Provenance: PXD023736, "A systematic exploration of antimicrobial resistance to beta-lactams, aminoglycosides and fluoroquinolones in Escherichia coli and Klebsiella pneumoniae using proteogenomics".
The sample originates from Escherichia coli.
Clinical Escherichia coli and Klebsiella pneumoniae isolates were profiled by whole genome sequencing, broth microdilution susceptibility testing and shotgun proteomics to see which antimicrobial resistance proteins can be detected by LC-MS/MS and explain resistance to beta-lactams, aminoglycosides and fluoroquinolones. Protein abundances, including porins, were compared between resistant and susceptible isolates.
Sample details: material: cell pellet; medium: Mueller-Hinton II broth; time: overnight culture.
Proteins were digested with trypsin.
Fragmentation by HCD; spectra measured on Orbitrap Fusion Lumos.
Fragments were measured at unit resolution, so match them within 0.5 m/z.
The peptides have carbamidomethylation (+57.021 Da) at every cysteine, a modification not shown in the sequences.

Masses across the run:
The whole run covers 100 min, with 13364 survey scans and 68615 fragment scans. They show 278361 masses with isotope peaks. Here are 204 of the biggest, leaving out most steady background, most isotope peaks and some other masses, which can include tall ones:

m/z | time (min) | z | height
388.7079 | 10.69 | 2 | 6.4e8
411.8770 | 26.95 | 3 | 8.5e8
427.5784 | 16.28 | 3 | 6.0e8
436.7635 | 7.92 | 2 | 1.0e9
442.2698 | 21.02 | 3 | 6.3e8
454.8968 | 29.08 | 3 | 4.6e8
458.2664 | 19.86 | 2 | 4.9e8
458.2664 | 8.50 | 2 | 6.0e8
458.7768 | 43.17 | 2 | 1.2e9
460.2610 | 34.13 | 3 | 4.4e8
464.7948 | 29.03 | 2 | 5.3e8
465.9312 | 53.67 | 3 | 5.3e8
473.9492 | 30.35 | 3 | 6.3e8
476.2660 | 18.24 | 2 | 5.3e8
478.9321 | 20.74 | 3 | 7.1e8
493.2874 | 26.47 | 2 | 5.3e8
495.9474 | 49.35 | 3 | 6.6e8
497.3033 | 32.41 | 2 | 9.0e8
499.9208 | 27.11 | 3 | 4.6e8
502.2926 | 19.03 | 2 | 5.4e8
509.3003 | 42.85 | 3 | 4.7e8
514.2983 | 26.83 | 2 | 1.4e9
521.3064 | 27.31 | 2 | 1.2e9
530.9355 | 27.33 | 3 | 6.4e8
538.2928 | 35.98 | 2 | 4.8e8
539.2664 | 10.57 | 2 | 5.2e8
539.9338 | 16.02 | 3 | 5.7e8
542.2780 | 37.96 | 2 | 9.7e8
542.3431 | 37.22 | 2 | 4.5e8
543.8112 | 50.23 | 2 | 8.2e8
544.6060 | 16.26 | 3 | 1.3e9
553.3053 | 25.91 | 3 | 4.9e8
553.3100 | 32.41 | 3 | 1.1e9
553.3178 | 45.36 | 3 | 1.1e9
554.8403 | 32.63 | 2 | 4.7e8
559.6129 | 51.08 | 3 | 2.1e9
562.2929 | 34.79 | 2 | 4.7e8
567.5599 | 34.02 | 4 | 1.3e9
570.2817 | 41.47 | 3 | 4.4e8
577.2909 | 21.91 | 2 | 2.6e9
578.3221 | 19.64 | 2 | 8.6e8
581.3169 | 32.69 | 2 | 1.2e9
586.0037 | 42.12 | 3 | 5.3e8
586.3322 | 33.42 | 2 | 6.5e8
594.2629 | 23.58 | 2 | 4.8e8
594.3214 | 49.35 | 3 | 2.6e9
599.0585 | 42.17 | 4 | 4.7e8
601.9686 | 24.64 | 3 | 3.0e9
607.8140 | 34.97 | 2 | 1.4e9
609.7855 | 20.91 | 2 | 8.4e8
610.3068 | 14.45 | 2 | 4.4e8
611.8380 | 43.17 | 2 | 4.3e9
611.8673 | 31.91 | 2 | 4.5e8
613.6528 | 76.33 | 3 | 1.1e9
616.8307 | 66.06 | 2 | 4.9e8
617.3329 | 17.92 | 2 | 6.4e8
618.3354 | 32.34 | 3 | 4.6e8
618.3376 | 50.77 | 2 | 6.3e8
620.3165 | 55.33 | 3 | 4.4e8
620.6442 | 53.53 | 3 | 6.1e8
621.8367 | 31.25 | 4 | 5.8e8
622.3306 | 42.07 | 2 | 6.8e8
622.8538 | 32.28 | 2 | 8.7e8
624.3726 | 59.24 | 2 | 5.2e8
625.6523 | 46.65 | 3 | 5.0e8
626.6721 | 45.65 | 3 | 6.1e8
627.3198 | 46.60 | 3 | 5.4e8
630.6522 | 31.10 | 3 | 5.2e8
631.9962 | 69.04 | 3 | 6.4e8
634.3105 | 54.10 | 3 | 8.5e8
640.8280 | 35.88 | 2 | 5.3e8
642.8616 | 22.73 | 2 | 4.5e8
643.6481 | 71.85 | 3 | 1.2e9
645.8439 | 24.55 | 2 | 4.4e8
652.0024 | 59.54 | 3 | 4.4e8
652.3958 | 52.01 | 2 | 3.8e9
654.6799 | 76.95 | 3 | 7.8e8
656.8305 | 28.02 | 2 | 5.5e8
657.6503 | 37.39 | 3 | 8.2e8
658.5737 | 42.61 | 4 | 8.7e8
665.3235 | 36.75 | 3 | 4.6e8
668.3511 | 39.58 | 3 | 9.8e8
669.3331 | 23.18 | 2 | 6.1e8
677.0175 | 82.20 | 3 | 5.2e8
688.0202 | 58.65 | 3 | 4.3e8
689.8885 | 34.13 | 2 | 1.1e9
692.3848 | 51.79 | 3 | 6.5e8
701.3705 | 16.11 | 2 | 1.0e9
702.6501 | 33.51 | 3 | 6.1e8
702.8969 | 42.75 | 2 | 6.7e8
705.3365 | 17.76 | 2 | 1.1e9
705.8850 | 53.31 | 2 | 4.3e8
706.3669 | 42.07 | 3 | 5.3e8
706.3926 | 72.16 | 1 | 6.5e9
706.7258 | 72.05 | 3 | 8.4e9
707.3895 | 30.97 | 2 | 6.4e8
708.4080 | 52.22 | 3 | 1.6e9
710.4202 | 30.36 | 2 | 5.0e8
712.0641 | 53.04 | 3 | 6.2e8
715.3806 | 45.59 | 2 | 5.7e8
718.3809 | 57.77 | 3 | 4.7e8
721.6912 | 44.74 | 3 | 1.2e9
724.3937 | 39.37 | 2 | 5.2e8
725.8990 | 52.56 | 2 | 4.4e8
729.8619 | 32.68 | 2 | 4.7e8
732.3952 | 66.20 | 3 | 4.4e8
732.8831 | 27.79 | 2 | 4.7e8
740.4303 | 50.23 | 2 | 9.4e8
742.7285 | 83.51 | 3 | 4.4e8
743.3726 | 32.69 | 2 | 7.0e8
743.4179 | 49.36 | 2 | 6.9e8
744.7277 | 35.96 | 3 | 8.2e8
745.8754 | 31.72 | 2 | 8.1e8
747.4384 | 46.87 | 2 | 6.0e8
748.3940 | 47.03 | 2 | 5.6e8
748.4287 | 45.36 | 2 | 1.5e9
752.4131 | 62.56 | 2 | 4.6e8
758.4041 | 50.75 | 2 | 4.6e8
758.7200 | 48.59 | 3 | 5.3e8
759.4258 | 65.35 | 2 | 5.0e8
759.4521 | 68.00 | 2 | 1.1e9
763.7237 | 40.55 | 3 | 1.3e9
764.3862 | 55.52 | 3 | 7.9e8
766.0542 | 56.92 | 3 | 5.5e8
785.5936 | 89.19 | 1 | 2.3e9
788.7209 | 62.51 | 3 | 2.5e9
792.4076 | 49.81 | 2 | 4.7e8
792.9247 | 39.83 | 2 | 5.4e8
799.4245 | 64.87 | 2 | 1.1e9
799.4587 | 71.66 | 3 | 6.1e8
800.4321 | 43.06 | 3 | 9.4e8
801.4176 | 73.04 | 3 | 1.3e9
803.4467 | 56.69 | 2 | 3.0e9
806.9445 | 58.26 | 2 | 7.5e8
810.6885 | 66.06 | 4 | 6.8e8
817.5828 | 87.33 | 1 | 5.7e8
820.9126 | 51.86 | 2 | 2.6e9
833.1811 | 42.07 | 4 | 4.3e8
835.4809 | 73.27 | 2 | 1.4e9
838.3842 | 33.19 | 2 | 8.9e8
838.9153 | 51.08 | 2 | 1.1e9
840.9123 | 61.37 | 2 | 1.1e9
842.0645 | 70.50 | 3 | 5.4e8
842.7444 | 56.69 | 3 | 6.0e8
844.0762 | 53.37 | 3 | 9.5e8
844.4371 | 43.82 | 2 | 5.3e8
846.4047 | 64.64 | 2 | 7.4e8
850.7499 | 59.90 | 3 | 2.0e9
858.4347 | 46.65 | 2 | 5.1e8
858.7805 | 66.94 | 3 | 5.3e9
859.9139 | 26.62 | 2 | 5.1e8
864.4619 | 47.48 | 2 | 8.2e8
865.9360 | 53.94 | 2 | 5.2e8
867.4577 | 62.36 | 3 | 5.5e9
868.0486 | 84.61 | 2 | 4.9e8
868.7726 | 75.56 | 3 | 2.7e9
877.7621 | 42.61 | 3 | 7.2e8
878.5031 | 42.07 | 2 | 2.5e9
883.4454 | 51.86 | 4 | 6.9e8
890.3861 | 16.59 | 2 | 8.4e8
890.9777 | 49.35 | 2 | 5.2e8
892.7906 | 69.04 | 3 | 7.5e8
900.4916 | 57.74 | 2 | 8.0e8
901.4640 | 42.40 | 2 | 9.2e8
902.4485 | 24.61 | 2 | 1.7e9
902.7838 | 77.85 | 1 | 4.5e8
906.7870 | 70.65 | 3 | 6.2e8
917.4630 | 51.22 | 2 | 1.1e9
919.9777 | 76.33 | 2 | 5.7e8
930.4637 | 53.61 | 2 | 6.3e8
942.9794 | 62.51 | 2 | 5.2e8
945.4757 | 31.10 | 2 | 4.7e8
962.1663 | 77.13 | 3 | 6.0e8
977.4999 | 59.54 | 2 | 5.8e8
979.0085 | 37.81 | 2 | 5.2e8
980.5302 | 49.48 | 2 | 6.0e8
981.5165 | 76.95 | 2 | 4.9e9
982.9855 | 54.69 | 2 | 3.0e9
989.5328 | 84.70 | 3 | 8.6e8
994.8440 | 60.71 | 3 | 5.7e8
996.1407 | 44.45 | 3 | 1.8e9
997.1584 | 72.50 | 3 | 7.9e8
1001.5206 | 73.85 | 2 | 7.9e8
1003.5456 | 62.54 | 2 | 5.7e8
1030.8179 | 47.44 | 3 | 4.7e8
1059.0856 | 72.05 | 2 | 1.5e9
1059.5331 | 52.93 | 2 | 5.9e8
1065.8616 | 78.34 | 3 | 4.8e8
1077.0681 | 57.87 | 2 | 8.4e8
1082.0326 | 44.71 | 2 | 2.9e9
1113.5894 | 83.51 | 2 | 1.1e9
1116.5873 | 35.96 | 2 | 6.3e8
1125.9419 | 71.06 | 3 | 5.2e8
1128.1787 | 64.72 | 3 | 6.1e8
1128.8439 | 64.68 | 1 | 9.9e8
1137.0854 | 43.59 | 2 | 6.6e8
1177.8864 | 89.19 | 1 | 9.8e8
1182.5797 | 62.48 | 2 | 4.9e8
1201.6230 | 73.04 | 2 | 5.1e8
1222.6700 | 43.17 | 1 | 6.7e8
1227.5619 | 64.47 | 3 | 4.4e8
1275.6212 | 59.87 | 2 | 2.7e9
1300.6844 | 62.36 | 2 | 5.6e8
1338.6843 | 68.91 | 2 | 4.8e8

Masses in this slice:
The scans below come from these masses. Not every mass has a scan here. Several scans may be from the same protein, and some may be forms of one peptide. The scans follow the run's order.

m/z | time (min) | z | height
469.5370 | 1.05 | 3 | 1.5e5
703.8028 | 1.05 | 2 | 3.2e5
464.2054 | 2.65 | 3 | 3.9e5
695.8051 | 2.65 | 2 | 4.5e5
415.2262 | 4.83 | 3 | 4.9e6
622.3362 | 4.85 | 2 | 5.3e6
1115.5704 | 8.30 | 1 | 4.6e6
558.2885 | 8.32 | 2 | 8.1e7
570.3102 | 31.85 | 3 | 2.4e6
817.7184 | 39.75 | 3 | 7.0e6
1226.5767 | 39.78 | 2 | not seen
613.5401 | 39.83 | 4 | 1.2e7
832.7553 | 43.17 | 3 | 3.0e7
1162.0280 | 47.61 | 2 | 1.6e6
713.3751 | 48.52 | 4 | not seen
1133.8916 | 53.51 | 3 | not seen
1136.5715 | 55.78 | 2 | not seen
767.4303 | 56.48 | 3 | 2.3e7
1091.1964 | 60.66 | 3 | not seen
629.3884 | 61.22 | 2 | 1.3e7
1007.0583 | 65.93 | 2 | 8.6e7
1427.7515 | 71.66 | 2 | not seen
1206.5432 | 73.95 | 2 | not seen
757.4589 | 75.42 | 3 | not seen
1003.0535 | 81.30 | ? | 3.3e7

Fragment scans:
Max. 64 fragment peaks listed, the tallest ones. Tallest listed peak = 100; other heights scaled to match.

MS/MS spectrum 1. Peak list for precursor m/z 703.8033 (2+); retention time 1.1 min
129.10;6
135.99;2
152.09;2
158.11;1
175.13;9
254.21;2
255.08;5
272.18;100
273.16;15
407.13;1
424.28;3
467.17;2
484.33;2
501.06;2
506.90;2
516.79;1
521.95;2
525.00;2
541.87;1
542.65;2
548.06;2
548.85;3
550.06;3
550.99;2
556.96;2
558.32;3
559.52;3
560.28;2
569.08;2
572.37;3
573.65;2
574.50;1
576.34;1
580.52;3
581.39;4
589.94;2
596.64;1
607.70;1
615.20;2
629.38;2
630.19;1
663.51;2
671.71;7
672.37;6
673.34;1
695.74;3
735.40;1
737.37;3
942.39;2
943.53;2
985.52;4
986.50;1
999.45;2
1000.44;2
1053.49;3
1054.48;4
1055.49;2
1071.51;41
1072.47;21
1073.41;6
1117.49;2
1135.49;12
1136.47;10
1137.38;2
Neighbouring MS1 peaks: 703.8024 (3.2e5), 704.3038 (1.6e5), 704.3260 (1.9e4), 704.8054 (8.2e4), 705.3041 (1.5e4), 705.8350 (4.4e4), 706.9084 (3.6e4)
Best hit: EM[Oxidation]RDQSQEDPR
Confidence: highly likely, 90%
From: Succinate--CoA ligase [ADP-forming] subunit beta (sucC, P0A838)
Labelled peaks: 175.13 y1 | 255.08 y2-NH3 | 272.18 y2 | 1117.49 b9-H2O | 1135.49 b9 | 1136.47 b9 iso1

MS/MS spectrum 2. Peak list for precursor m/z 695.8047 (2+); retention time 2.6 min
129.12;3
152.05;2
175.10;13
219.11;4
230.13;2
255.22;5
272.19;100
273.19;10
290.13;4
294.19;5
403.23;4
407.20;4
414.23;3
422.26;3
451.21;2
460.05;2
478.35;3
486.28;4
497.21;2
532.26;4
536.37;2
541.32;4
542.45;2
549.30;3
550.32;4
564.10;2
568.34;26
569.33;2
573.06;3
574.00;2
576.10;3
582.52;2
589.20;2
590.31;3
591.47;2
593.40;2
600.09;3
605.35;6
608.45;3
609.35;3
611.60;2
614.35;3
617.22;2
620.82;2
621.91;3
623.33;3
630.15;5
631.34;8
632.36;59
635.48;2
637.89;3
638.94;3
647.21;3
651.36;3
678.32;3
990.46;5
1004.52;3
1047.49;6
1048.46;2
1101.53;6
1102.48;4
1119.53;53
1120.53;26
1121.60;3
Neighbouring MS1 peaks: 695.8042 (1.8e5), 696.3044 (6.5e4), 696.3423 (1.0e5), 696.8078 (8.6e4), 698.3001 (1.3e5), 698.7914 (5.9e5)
Compared with scan 1, the neutral mass is about 16.00 Da lighter. Shared peaks include scan 1's y1 and y2. Shifted by that mass: that scan's b9 to 1119.53.
Best hit: EMRDQSQEDPR
Confidence: almost certain, 99%
From: Succinate--CoA ligase [ADP-forming] subunit beta (sucC, P0A838)
Labelled peaks: 175.10 y1 | 255.22 y2-NH3 | 272.19 y2 | 532.26 b4 | 631.34 y10(2+) | 632.36 a5 | 1004.52 b8 | 1101.53 b9-H2O | 1119.53 b9 | 1120.53 b9 iso1

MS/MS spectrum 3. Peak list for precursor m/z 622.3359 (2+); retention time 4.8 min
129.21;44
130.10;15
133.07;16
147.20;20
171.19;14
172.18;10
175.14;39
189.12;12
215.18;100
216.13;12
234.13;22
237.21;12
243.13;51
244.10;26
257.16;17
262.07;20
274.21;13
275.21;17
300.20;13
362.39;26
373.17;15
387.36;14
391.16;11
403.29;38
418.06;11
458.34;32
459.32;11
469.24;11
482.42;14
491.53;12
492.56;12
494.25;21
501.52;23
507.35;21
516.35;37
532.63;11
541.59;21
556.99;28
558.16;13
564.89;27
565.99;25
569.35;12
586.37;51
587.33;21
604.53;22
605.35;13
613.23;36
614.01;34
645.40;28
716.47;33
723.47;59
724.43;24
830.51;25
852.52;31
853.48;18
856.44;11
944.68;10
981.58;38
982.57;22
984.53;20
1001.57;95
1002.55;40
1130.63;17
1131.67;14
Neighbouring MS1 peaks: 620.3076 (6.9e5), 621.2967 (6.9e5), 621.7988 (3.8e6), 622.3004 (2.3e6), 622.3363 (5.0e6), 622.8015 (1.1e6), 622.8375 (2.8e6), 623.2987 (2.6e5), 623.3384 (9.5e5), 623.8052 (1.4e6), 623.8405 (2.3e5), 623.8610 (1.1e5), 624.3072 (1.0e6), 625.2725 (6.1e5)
Best hit: LEGNNAELGAKK
Confidence: almost certain, 99%
From: Succinate--CoA ligase [ADP-forming] subunit beta (sucC, P0A838)
Labelled peaks: 129.21 y1-H2O | 147.20 y1 | 215.18 a2 | 243.13 b2 | 257.16 y2-H2O | 275.21 y2 | 300.20 b3 | 403.29 y4 | 501.52 y10(2+) | 516.35 y5 | 613.23 parent-H2O(2+) | 645.40 y6 | 716.47 y7 | 830.51 y8 | 944.68 y9 | 984.53 y10-NH3 | 1001.57 y10 | 1002.55 y10 iso1 | 1130.63 y11 | 1131.67 y11 iso1

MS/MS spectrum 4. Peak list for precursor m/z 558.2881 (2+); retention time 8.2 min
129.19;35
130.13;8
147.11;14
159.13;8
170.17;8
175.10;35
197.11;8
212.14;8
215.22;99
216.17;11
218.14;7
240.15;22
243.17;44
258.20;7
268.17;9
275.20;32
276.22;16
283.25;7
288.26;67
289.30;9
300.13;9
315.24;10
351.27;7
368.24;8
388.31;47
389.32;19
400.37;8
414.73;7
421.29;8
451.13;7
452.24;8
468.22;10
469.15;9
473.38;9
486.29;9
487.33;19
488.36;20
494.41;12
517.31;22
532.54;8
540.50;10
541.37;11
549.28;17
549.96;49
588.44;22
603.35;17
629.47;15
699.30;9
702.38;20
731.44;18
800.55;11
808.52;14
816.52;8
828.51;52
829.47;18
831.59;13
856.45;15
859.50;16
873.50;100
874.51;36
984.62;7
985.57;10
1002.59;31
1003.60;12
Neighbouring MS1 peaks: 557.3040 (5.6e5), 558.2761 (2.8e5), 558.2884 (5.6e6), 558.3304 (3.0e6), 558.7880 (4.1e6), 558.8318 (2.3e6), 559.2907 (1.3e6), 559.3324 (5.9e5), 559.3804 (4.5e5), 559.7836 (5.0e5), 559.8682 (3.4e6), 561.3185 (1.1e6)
Compared with scan 3, this peptide measures about 128.10 Da lighter. Shared peaks include scan 3's b2, b3 and y1. Moved by the same mass: that scan's y4 to 275.20 (y3 here), y5 to 388.31 (y4 here), y6 to 517.31 (y5 here), y7 to 588.44 (y6 here), y8 to 702.38 (y7 here).
Best hit: LEGNNAELGAK
Confidence: almost certain, 99%
From: Succinate--CoA ligase [ADP-forming] subunit beta (sucC, P0A838)
Labelled peaks: 129.19 y1-H2O | 147.11 y1 | 215.22 a2 | 218.14 y2 | 243.17 b2 | 258.20 y3-NH3 | 275.20 y3 | 283.25 b3-NH3 | 300.13 b3 | 388.31 y4 | 517.31 y5 | 549.28 parent-H2O(2+) | 588.44 y6 | 702.38 y7 | 816.52 y8 | 856.45 y9-NH3 | 873.50 y9 | 874.51 y9 iso1 | 984.62 y10-H2O | 1002.59 y10 | 1003.60 y10 iso1

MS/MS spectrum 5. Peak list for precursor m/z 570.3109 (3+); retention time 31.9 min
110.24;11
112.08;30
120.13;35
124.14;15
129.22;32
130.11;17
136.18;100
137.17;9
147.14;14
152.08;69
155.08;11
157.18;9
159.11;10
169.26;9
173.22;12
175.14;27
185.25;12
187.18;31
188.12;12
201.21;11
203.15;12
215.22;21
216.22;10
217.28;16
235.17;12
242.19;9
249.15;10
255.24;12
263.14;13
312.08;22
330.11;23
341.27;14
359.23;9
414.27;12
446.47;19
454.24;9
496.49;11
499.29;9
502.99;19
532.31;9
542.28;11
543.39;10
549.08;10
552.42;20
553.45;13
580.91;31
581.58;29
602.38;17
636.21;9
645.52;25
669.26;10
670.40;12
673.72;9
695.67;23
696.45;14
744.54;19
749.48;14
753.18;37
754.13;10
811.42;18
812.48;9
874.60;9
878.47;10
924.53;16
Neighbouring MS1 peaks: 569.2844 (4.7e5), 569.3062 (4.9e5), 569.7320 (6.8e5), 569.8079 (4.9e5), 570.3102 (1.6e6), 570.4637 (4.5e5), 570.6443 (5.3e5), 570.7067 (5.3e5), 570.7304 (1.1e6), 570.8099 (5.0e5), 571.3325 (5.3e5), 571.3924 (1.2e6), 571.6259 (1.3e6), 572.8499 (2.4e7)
Best hit: GM[Oxidation]NTEGVLPGPLRVPR
Confidence: almost certain, 99%
From: L-serine dehydratase 1 (sdaA, P16095)
Labelled peaks: 175.14 y1 | 187.18 b2-H2O | 446.47 y8(2+) | 502.99 y9(2+) | 549.08 b5 | 552.42 y10(2+) | 580.91 y11(2+) | 645.52 y12(2+) | 753.18 y14(2+)

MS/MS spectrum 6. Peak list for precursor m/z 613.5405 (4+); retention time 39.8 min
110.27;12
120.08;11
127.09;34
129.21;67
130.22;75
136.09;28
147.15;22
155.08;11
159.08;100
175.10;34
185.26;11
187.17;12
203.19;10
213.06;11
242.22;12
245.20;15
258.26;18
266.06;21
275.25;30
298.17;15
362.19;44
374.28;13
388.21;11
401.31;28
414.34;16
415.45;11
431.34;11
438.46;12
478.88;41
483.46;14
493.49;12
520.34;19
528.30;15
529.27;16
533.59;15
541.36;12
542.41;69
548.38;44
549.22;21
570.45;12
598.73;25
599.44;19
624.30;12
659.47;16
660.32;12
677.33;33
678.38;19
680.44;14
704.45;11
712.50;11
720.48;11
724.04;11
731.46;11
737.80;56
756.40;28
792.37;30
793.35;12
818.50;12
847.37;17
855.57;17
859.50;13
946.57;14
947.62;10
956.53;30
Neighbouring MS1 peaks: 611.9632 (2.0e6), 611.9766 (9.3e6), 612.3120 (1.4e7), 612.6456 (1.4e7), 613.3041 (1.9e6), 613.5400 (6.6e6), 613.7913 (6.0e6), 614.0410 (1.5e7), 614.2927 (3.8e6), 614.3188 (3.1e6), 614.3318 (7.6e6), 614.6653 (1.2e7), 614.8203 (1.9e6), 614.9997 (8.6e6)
Best hit: KTAICGTDVHIYNWDEWSQK
Confidence: almost certain, 99%
From: L-threonine 3-dehydrogenase (tdh, Q8XEJ1)
Labelled peaks: 129.21 y1-H2O | 136.09 imm. Y | 147.15 y1 | 159.08 imm. W | 275.25 y2 | 362.19 y3 | 414.34 b4 | 542.41 b10(2+) | 548.38 y4 | 549.22 y4 iso1 | 598.73 b11(2+) | 677.33 y5 | 678.38 y5 iso1 | 680.44 b12(2+) | 737.80 b13(2+) | 792.37 y6 | 793.35 y6 iso1 | 847.37 b8 | 946.57 b9 | 947.62 b9 iso1

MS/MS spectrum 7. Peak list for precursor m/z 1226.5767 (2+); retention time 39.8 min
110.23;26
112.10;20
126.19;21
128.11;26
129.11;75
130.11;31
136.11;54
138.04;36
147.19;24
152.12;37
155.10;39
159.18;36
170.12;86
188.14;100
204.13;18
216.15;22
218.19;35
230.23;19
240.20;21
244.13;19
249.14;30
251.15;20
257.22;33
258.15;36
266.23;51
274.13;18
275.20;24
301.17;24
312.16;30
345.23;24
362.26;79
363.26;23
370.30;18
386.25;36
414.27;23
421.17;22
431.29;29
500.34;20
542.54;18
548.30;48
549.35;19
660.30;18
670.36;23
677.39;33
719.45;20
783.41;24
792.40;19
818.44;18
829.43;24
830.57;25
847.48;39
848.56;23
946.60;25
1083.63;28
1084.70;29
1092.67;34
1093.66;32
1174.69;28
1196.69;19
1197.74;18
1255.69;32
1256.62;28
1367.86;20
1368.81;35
Best hit: KTAICGTDVHIYNWDEWSQK isolated at M+1
Confidence: almost certain, 99%
From: L-threonine 3-dehydrogenase (tdh, Q8XEJ1)
Labelled peaks: 110.23 imm. H | 129.11 y1-H2O | 136.11 imm. Y | 147.19 y1 | 159.18 imm. W | 230.23 b2 | 257.22 y2-H2O | 275.20 y2 | 301.17 b3 | 345.23 y3-NH3 | 362.26 y3 | 363.26 y3 iso1 | 414.27 b4 | 542.54 b10(2+) | 548.30 y4 | 549.35 y4 iso1 | 660.30 y5-NH3 | 677.39 y5 | 792.40 y6 | 829.43 b8-H2O | 830.57 b8-NH3 or b14(2+) | 847.48 b8 | 848.56 b8 iso1 | 946.60 b9 | 1083.63 b10 | 1092.67 y8 | 1196.69 b11 | 1197.74 b11 iso1 | 1255.69 y9 | 1256.62 y9 iso1 | 1368.81 y10

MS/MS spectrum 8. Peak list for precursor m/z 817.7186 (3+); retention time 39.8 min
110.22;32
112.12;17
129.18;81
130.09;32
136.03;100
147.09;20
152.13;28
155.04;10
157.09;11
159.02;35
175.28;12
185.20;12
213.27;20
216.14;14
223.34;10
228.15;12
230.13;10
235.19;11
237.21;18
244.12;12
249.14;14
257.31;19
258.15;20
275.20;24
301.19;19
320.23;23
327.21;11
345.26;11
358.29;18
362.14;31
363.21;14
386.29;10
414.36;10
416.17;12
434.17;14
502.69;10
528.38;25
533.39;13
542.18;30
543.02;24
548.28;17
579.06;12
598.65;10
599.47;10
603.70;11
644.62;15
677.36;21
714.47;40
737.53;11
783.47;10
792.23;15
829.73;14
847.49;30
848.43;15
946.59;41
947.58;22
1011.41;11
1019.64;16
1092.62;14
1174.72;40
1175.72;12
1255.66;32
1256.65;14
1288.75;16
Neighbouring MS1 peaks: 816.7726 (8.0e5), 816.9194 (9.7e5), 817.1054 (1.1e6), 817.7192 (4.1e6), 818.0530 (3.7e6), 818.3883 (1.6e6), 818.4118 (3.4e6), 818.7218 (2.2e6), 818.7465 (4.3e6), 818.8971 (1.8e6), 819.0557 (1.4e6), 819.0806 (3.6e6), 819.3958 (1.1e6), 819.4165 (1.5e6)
The same neutral mass as scan 6, in a different charge state and at about the same time. Shared peaks include scan 6's b10(2+), b13(2+), y1, y2, y3, y4, y5 and y6.
Best hit: KTAICGTDVHIYNWDEWSQK
Confidence: almost certain, 99%
From: L-threonine 3-dehydrogenase (tdh, Q8XEJ1)
Labelled peaks: 110.22 imm. H | 129.18 y1-H2O | 136.03 imm. Y | 147.09 y1 | 159.02 imm. W | 230.13 b2 | 258.15 y2-NH3 | 275.20 y2 | 301.19 b3 | 345.26 y3-NH3 | 362.14 y3 | 386.29 a4 | 414.36 b4 | 533.39 b10-H2O(2+) | 542.18 b10(2+) | 548.28 y4 | 677.36 y5 | 714.47 b7-H2O | 737.53 b13(2+) | 792.23 y6 | 847.49 b8 | 848.43 b8 iso1 | 946.59 b9 | 947.58 b9 iso1 | 1019.64 y16(2+) | 1092.62 y8 | 1255.66 y9 | 1256.65 y9 iso1

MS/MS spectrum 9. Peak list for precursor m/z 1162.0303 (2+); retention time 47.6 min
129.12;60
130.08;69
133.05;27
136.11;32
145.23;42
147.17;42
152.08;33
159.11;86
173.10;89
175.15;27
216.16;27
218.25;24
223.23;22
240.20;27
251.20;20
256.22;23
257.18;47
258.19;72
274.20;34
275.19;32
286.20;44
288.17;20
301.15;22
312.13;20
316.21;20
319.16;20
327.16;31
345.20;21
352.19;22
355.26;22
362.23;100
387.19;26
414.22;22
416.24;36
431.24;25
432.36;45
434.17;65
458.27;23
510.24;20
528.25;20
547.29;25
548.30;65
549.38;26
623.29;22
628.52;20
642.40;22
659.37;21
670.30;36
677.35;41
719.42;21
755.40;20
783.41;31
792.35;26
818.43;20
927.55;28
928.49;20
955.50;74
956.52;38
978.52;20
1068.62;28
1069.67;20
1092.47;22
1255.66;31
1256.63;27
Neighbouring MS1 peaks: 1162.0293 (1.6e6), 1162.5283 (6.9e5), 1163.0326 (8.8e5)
Compared with scan 6, this peptide measures about 128.09 Da lighter. Recurring here: scan 6's y1, y3, y4, y5 and y6. Moved by the same mass: scan 6's b4 to 286.20 (b3 here), b8 to 719.42 (b7 here), b9 to 818.43 (b8 here).
Best hit: TAICGTDVHIYNWDEWSQK
Confidence: almost certain, 99%
From: L-threonine 3-dehydrogenase (tdh, Q8XEJ1)
Labelled peaks: 129.12 y1-H2O | 136.11 imm. Y | 145.23 a2 | 147.17 y1 | 159.11 imm. W | 173.10 b2 | 257.18 y2-H2O | 258.19 a3 | 286.20 b3 | 345.20 y3-NH3 | 362.23 y3 | 548.30 y4 | 549.38 y4 iso1 | 628.52 y9(2+) | 659.37 y5-H2O | 677.35 y5 | 719.42 b7 | 792.35 y6 | 818.43 b8 | 955.50 b9 | 956.52 b9 iso1 | 978.52 y7 | 1068.62 b10 | 1069.67 b10 iso1 | 1092.47 y8 | 1255.66 y9 | 1256.63 y9 iso1

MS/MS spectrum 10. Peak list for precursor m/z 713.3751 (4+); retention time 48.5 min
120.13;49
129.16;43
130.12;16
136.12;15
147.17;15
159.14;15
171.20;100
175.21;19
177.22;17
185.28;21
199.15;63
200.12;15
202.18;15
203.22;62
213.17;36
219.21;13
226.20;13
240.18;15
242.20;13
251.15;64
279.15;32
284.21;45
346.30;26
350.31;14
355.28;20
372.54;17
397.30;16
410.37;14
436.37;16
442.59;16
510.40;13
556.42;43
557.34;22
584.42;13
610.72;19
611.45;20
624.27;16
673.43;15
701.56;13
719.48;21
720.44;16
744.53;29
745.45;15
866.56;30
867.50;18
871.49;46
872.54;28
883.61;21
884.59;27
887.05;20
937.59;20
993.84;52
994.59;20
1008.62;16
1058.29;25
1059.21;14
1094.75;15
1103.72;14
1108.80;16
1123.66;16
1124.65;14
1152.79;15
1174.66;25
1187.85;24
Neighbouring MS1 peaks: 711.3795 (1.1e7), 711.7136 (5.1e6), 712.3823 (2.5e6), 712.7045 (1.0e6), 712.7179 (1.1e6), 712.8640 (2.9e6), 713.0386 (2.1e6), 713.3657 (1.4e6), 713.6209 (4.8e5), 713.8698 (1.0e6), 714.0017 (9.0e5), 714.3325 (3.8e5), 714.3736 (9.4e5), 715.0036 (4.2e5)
Best hit: VVFMASTEGGVEIEKVAEETPHLIHK
Confidence: almost certain, 99%
From: Succinate--CoA ligase [ADP-forming] subunit beta (sucC, P0A838)
Labelled peaks: 120.13 imm. F | 129.16 y1-H2O | 147.17 y1 | 171.20 a2 | 199.15 b2 | 284.21 y2 | 346.30 b3 | 397.30 y3 | 510.40 y4 | 701.56 y12(2+) | 744.53 y6 | 745.45 y6 iso1 | 887.05 y15(2+) | 993.84 y18(2+) | 1058.29 y19(2+) | 1103.72 y9 | 1108.80 y20(2+) | 1174.66 y10 | 1187.85 y22(2+)

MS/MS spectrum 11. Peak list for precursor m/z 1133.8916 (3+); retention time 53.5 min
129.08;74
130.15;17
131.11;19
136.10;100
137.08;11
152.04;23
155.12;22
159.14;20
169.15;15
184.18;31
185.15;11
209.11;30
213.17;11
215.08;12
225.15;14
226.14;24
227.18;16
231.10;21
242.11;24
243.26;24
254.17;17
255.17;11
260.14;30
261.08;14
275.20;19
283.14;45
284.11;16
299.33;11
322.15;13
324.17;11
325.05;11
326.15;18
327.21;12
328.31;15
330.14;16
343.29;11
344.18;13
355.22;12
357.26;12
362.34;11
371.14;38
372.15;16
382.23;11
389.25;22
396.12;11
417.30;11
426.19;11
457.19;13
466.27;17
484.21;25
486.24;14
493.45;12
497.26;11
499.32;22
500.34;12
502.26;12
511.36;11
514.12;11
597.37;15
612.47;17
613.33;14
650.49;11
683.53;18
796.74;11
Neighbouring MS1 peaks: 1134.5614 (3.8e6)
Best hit: SATELLAYCNETGYSLSGLAMQNELALHSKK
Confidence: highly likely, 90%
From: L-serine dehydratase 1 (sdaA, P16095)
Labelled peaks: 129.08 y1-H2O | 131.11 a2 | 136.10 imm. Y | 159.14 b2 | 260.14 b3 | 275.20 y2 | 362.34 y3 | 371.14 b4-H2O | 389.25 b4 | 499.32 y4 | 502.26 b5 | 597.37 b6-H2O | 612.47 y5 | 683.53 y6

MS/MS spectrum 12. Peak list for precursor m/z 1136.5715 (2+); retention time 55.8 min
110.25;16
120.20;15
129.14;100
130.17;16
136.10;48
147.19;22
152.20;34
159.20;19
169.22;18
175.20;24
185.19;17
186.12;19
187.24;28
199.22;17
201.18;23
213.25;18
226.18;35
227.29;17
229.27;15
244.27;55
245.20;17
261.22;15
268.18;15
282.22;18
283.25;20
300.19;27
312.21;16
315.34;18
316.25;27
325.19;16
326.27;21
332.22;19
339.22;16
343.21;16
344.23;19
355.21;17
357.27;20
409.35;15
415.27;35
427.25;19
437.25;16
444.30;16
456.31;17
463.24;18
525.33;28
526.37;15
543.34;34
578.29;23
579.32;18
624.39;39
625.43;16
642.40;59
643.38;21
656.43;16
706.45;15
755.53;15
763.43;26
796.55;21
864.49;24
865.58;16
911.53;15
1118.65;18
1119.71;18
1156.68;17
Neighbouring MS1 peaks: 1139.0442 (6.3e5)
Best hit: VSLDKVIETMYETGKDMNAK
Confidence: highly likely, 90%
From: L-serine dehydratase 1 (sdaA, P16095)
Labelled peaks: 129.14 y1-H2O | 136.10 imm. Y | 147.19 y1 | 159.20 a2 | 169.22 b2-H2O | 187.24 b2 | 201.18 y2-NH3 | 282.22 b3-H2O | 300.19 b3 | 332.22 y3 | 415.27 b4 | 463.24 y4 | 525.33 b5-H2O | 543.34 b5 | 578.29 y5 | 624.39 b6-H2O | 642.40 b6 | 643.38 b6 iso1 | 706.45 y6 | 755.53 b7 | 763.43 y7 | 864.49 y8 | 1156.68 y10

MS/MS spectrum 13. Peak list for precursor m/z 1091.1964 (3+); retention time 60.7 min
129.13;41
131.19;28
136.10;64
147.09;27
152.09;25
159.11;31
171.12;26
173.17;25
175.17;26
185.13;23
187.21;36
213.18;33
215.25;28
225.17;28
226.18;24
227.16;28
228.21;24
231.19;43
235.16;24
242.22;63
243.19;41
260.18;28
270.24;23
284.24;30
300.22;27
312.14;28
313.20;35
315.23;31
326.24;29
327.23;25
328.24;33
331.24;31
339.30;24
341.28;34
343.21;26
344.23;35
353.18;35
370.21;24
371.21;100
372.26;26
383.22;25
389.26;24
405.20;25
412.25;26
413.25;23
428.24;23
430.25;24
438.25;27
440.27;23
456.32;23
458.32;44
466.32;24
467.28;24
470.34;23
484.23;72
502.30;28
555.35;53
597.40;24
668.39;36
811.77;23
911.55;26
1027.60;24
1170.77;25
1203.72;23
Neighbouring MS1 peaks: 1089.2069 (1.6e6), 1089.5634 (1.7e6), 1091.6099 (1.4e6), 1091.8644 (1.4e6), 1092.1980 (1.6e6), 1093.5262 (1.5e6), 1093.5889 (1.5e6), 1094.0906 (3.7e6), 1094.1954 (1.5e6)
Relative to scan 11, the neutral mass is about 128.09 Da lighter. Recurring here: that scan's b2, b3, b4 and b5. Shifted by that mass: scan 11's y2 to 147.09 (y1 here), y4 to 371.21 (y3 here), y5 to 484.23 (y4 here), y6 to 555.35 (y5 here).
Best hit: SATELLAYCNETGYSLSGLAMQNELALHSK
Confidence: highly likely, 90%
From: L-serine dehydratase 1 (sdaA, P16095)
Labelled peaks: 129.13 y1-H2O | 136.10 imm. Y | 147.09 y1 | 159.11 b2 | 260.18 b3 | 353.18 y3-H2O | 371.21 y3 | 372.26 y3 iso1 | 389.26 b4 | 456.32 y8(2+) | 466.32 y4-H2O | 467.28 y4-NH3 | 484.23 y4 | 502.30 b5 | 555.35 y5 | 597.40 b6-H2O | 668.39 y6 | 911.55 y8

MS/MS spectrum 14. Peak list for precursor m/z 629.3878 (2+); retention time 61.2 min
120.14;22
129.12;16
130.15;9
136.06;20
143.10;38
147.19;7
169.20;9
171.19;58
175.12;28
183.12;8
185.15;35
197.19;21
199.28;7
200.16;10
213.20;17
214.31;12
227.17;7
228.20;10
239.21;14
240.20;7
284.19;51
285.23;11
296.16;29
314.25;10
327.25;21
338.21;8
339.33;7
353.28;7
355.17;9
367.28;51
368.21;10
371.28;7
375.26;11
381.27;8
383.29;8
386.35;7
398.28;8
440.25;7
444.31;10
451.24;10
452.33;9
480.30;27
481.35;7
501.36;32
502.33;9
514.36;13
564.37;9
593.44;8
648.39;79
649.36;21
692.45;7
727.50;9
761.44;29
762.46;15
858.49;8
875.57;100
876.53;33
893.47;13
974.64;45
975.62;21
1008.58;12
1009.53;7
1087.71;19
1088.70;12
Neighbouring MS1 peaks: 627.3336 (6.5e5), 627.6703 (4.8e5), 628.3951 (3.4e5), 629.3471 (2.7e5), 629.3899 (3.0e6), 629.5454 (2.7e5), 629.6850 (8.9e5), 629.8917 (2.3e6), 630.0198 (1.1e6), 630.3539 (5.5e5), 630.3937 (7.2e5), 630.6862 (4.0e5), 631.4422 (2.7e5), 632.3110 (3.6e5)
Best hit: AVLVNIFGGIVR
Confidence: almost certain, 99%
From: Succinate--CoA ligase [ADP-forming] subunit beta (sucC, P0A838)
Labelled peaks: 120.14 imm. F | 143.10 a2 | 171.19 b2 | 175.12 y1 | 284.19 b3 | 381.27 y7(2+) | 383.29 b4 | 444.31 y4 | 480.30 b5-NH3 | 481.35 b5-NH3 iso1 | 501.36 y5 | 502.33 y5 iso1 | 593.44 b6-NH3 | 648.39 y6 | 649.36 y6 iso1 | 761.44 y7 | 762.46 y7 iso1 | 858.49 y8-NH3 | 875.57 y8 | 876.53 y8 iso1 | 974.64 y9 | 975.62 y9 iso1 | 1087.71 y10 | 1088.70 y10 iso1

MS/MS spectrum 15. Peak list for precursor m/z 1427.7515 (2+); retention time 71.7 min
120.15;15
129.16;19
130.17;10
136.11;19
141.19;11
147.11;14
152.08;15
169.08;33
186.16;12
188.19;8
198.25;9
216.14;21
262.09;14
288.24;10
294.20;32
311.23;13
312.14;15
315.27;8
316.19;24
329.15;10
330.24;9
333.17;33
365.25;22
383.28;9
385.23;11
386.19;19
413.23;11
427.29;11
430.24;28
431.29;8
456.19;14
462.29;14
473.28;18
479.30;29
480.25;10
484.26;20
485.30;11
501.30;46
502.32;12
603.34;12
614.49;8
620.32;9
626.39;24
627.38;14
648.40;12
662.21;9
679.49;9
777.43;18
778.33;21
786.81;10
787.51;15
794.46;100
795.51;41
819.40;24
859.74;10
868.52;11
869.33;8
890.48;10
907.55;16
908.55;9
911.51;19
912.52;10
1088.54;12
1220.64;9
Best hit: NTIGVGVNRPGCFAEYLVIPAFNAFK
Confidence: highly likely, 90%
From: L-threonine 3-dehydrogenase (tdh, Q8XEJ1)
Labelled peaks: 120.15 imm. F | 129.16 y1-H2O | 136.11 imm. Y | 147.11 y1 | 188.19 a2 | 216.14 b2 | 294.20 y2 | 311.23 b3-H2O | 312.14 b3-NH3 | 329.15 b3 | 365.25 y3 | 386.19 b4 | 462.29 y4-NH3 | 479.30 y4 | 480.25 y4 iso1 | 485.30 b5 | 626.39 y5 | 679.49 y6-H2O | 777.43 y7-NH3 | 794.46 y7 | 795.51 y7 iso1 | 890.48 y8-NH3 | 907.55 y8 | 908.55 y8 iso1 | 911.51 b9 | 912.52 b9 iso1

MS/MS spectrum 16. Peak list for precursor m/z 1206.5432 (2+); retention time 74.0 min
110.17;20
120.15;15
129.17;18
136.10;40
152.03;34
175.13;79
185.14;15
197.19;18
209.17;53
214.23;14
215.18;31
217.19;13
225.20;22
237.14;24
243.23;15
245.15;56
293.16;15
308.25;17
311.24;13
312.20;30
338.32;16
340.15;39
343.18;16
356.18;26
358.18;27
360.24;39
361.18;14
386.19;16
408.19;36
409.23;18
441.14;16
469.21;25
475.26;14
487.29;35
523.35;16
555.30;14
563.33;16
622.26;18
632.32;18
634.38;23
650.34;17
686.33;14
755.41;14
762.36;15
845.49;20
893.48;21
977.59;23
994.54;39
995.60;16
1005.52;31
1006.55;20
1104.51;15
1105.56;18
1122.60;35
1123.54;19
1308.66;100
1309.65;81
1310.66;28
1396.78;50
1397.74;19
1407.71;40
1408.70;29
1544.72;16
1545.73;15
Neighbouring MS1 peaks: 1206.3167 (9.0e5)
Best hit: EIDEYFAHVWQTMQACIDR
Confidence: almost certain, 99%
From: L-serine dehydratase 1 (sdaA, P16095)
Labelled peaks: 110.17 imm. H | 120.15 imm. F | 136.10 imm. Y | 175.13 y1 | 215.18 a2 | 225.20 b2-H2O | 243.23 b2 | 340.15 b3-H2O | 358.18 b3 | 386.19 y3-NH3 | 469.21 b4-H2O | 487.29 b4 | 563.33 y4 | 622.26 a5 | 632.32 b5-H2O | 634.38 y5 | 650.34 b5 | 762.36 y6 | 893.48 y7 | 994.54 y8 | 995.60 y8 iso1 | 1005.52 b8 | 1006.55 b8 iso1 | 1104.51 b9 | 1105.56 y9-NH3 | 1122.60 y9 | 1123.54 y9 iso1 | 1308.66 y10 | 1309.65 y10 iso1 | 1407.71 y11 | 1408.70 y11 iso1 | 1544.72 y12 | 1545.73 y12 iso1

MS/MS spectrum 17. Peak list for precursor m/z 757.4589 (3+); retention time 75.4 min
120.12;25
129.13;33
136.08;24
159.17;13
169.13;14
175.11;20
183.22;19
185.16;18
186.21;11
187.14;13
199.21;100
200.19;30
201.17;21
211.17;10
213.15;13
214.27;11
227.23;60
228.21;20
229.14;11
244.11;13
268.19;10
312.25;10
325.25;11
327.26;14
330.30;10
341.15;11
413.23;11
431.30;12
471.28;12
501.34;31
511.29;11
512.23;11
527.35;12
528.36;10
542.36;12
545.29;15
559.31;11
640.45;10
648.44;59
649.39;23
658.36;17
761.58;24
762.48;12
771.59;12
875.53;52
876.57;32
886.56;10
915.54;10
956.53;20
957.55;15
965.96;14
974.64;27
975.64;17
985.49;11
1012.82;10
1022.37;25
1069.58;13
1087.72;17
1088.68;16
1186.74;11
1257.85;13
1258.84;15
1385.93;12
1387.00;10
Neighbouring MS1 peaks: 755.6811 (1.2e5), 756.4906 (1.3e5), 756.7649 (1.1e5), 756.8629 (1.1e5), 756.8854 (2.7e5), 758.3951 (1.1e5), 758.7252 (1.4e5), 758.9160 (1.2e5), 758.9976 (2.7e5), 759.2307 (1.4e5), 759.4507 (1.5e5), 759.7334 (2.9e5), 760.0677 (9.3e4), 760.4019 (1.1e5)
Best hit: IILSDDKVKAVLVNIFGGIVR isolated at M+1
Confidence: more likely than not, 75%
From: Succinate--CoA ligase [ADP-forming] subunit beta (sucC, P0A838), if the peptide is right
Labelled peaks: 120.12 imm. F | 175.11 y1 | 199.21 a2 | 227.23 b2 | 312.25 a3 | 501.34 y5 | 542.36 b5 or b10(2+) | 648.44 y6 | 649.39 y6 iso1 | 761.58 y7 | 762.48 y7 iso1 | 875.53 y8 | 876.57 y8 iso1 | 956.53 y9-H2O or y18-H2O(2+) | 965.96 y18(2+) | 974.64 y9 | 975.64 y9 iso1 | 1022.37 y19(2+) | 1087.72 y10 | 1186.74 y11 | 1257.85 y12 | 1385.93 y13 | 1387.00 y13 iso1

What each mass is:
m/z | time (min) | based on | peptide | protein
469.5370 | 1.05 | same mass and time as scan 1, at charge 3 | EM[Oxidation]RDQSQEDPR | sucC
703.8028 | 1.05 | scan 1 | EM[Oxidation]RDQSQEDPR | sucC
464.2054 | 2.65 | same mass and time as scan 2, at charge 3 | EMRDQSQEDPR | sucC
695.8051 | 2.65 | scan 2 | EMRDQSQEDPR | sucC
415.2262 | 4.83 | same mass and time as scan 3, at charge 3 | LEGNNAELGAKK | sucC
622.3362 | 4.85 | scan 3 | LEGNNAELGAKK | sucC
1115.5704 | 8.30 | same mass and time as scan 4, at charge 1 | LEGNNAELGAK | sucC
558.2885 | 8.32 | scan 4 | LEGNNAELGAK | sucC
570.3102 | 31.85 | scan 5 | GM[Oxidation]NTEGVLPGPLRVPR | sdaA
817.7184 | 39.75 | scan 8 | KTAICGTDVHIYNWDEWSQK | tdh
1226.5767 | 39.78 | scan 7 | KTAICGTDVHIYNWDEWSQK isolated at M+1 | tdh
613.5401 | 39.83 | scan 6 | KTAICGTDVHIYNWDEWSQK | tdh
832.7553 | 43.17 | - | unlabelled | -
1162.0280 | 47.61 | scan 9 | TAICGTDVHIYNWDEWSQK | tdh
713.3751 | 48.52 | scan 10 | VVFMASTEGGVEIEKVAEETPHLIHK | sucC
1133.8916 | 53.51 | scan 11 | SATELLAYCNETGYSLSGLAMQNELALHSKK | sdaA
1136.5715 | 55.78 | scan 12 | VSLDKVIETMYETGKDMNAK | sdaA
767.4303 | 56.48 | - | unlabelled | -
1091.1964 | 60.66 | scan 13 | SATELLAYCNETGYSLSGLAMQNELALHSK | sdaA
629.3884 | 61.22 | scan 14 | AVLVNIFGGIVR | sucC
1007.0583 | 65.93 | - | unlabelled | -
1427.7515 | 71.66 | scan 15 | NTIGVGVNRPGCFAEYLVIPAFNAFK | tdh
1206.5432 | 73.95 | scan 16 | EIDEYFAHVWQTMQACIDR | sdaA
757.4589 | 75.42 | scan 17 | IILSDDKVKAVLVNIFGGIVR isolated at M+1 (uncertain) | sucC, if the peptide is right
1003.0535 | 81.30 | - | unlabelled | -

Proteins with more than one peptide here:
- Scans 1, 2, 3, 4, 10 and 14: 5 peptides of Succinate--CoA ligase [ADP-forming] subunit beta (sucC, P0A838). These scans cover residues 121-146, 231-241, 313-324 and 349-360 of its 388 residues. Scan 17 may belong here too.
- Scans 5, 11, 12, 13 and 16: 5 peptides of L-serine dehydratase 1 (sdaA, P16095). These scans cover residues 173-238 and 419-438 of its 454 residues.
- Scans 6, 7, 8, 9 and 15: 3 peptides of L-threonine 3-dehydrogenase (tdh, Q8XEJ1). These scans cover residues 34-53 and 109-134 of its 341 residues.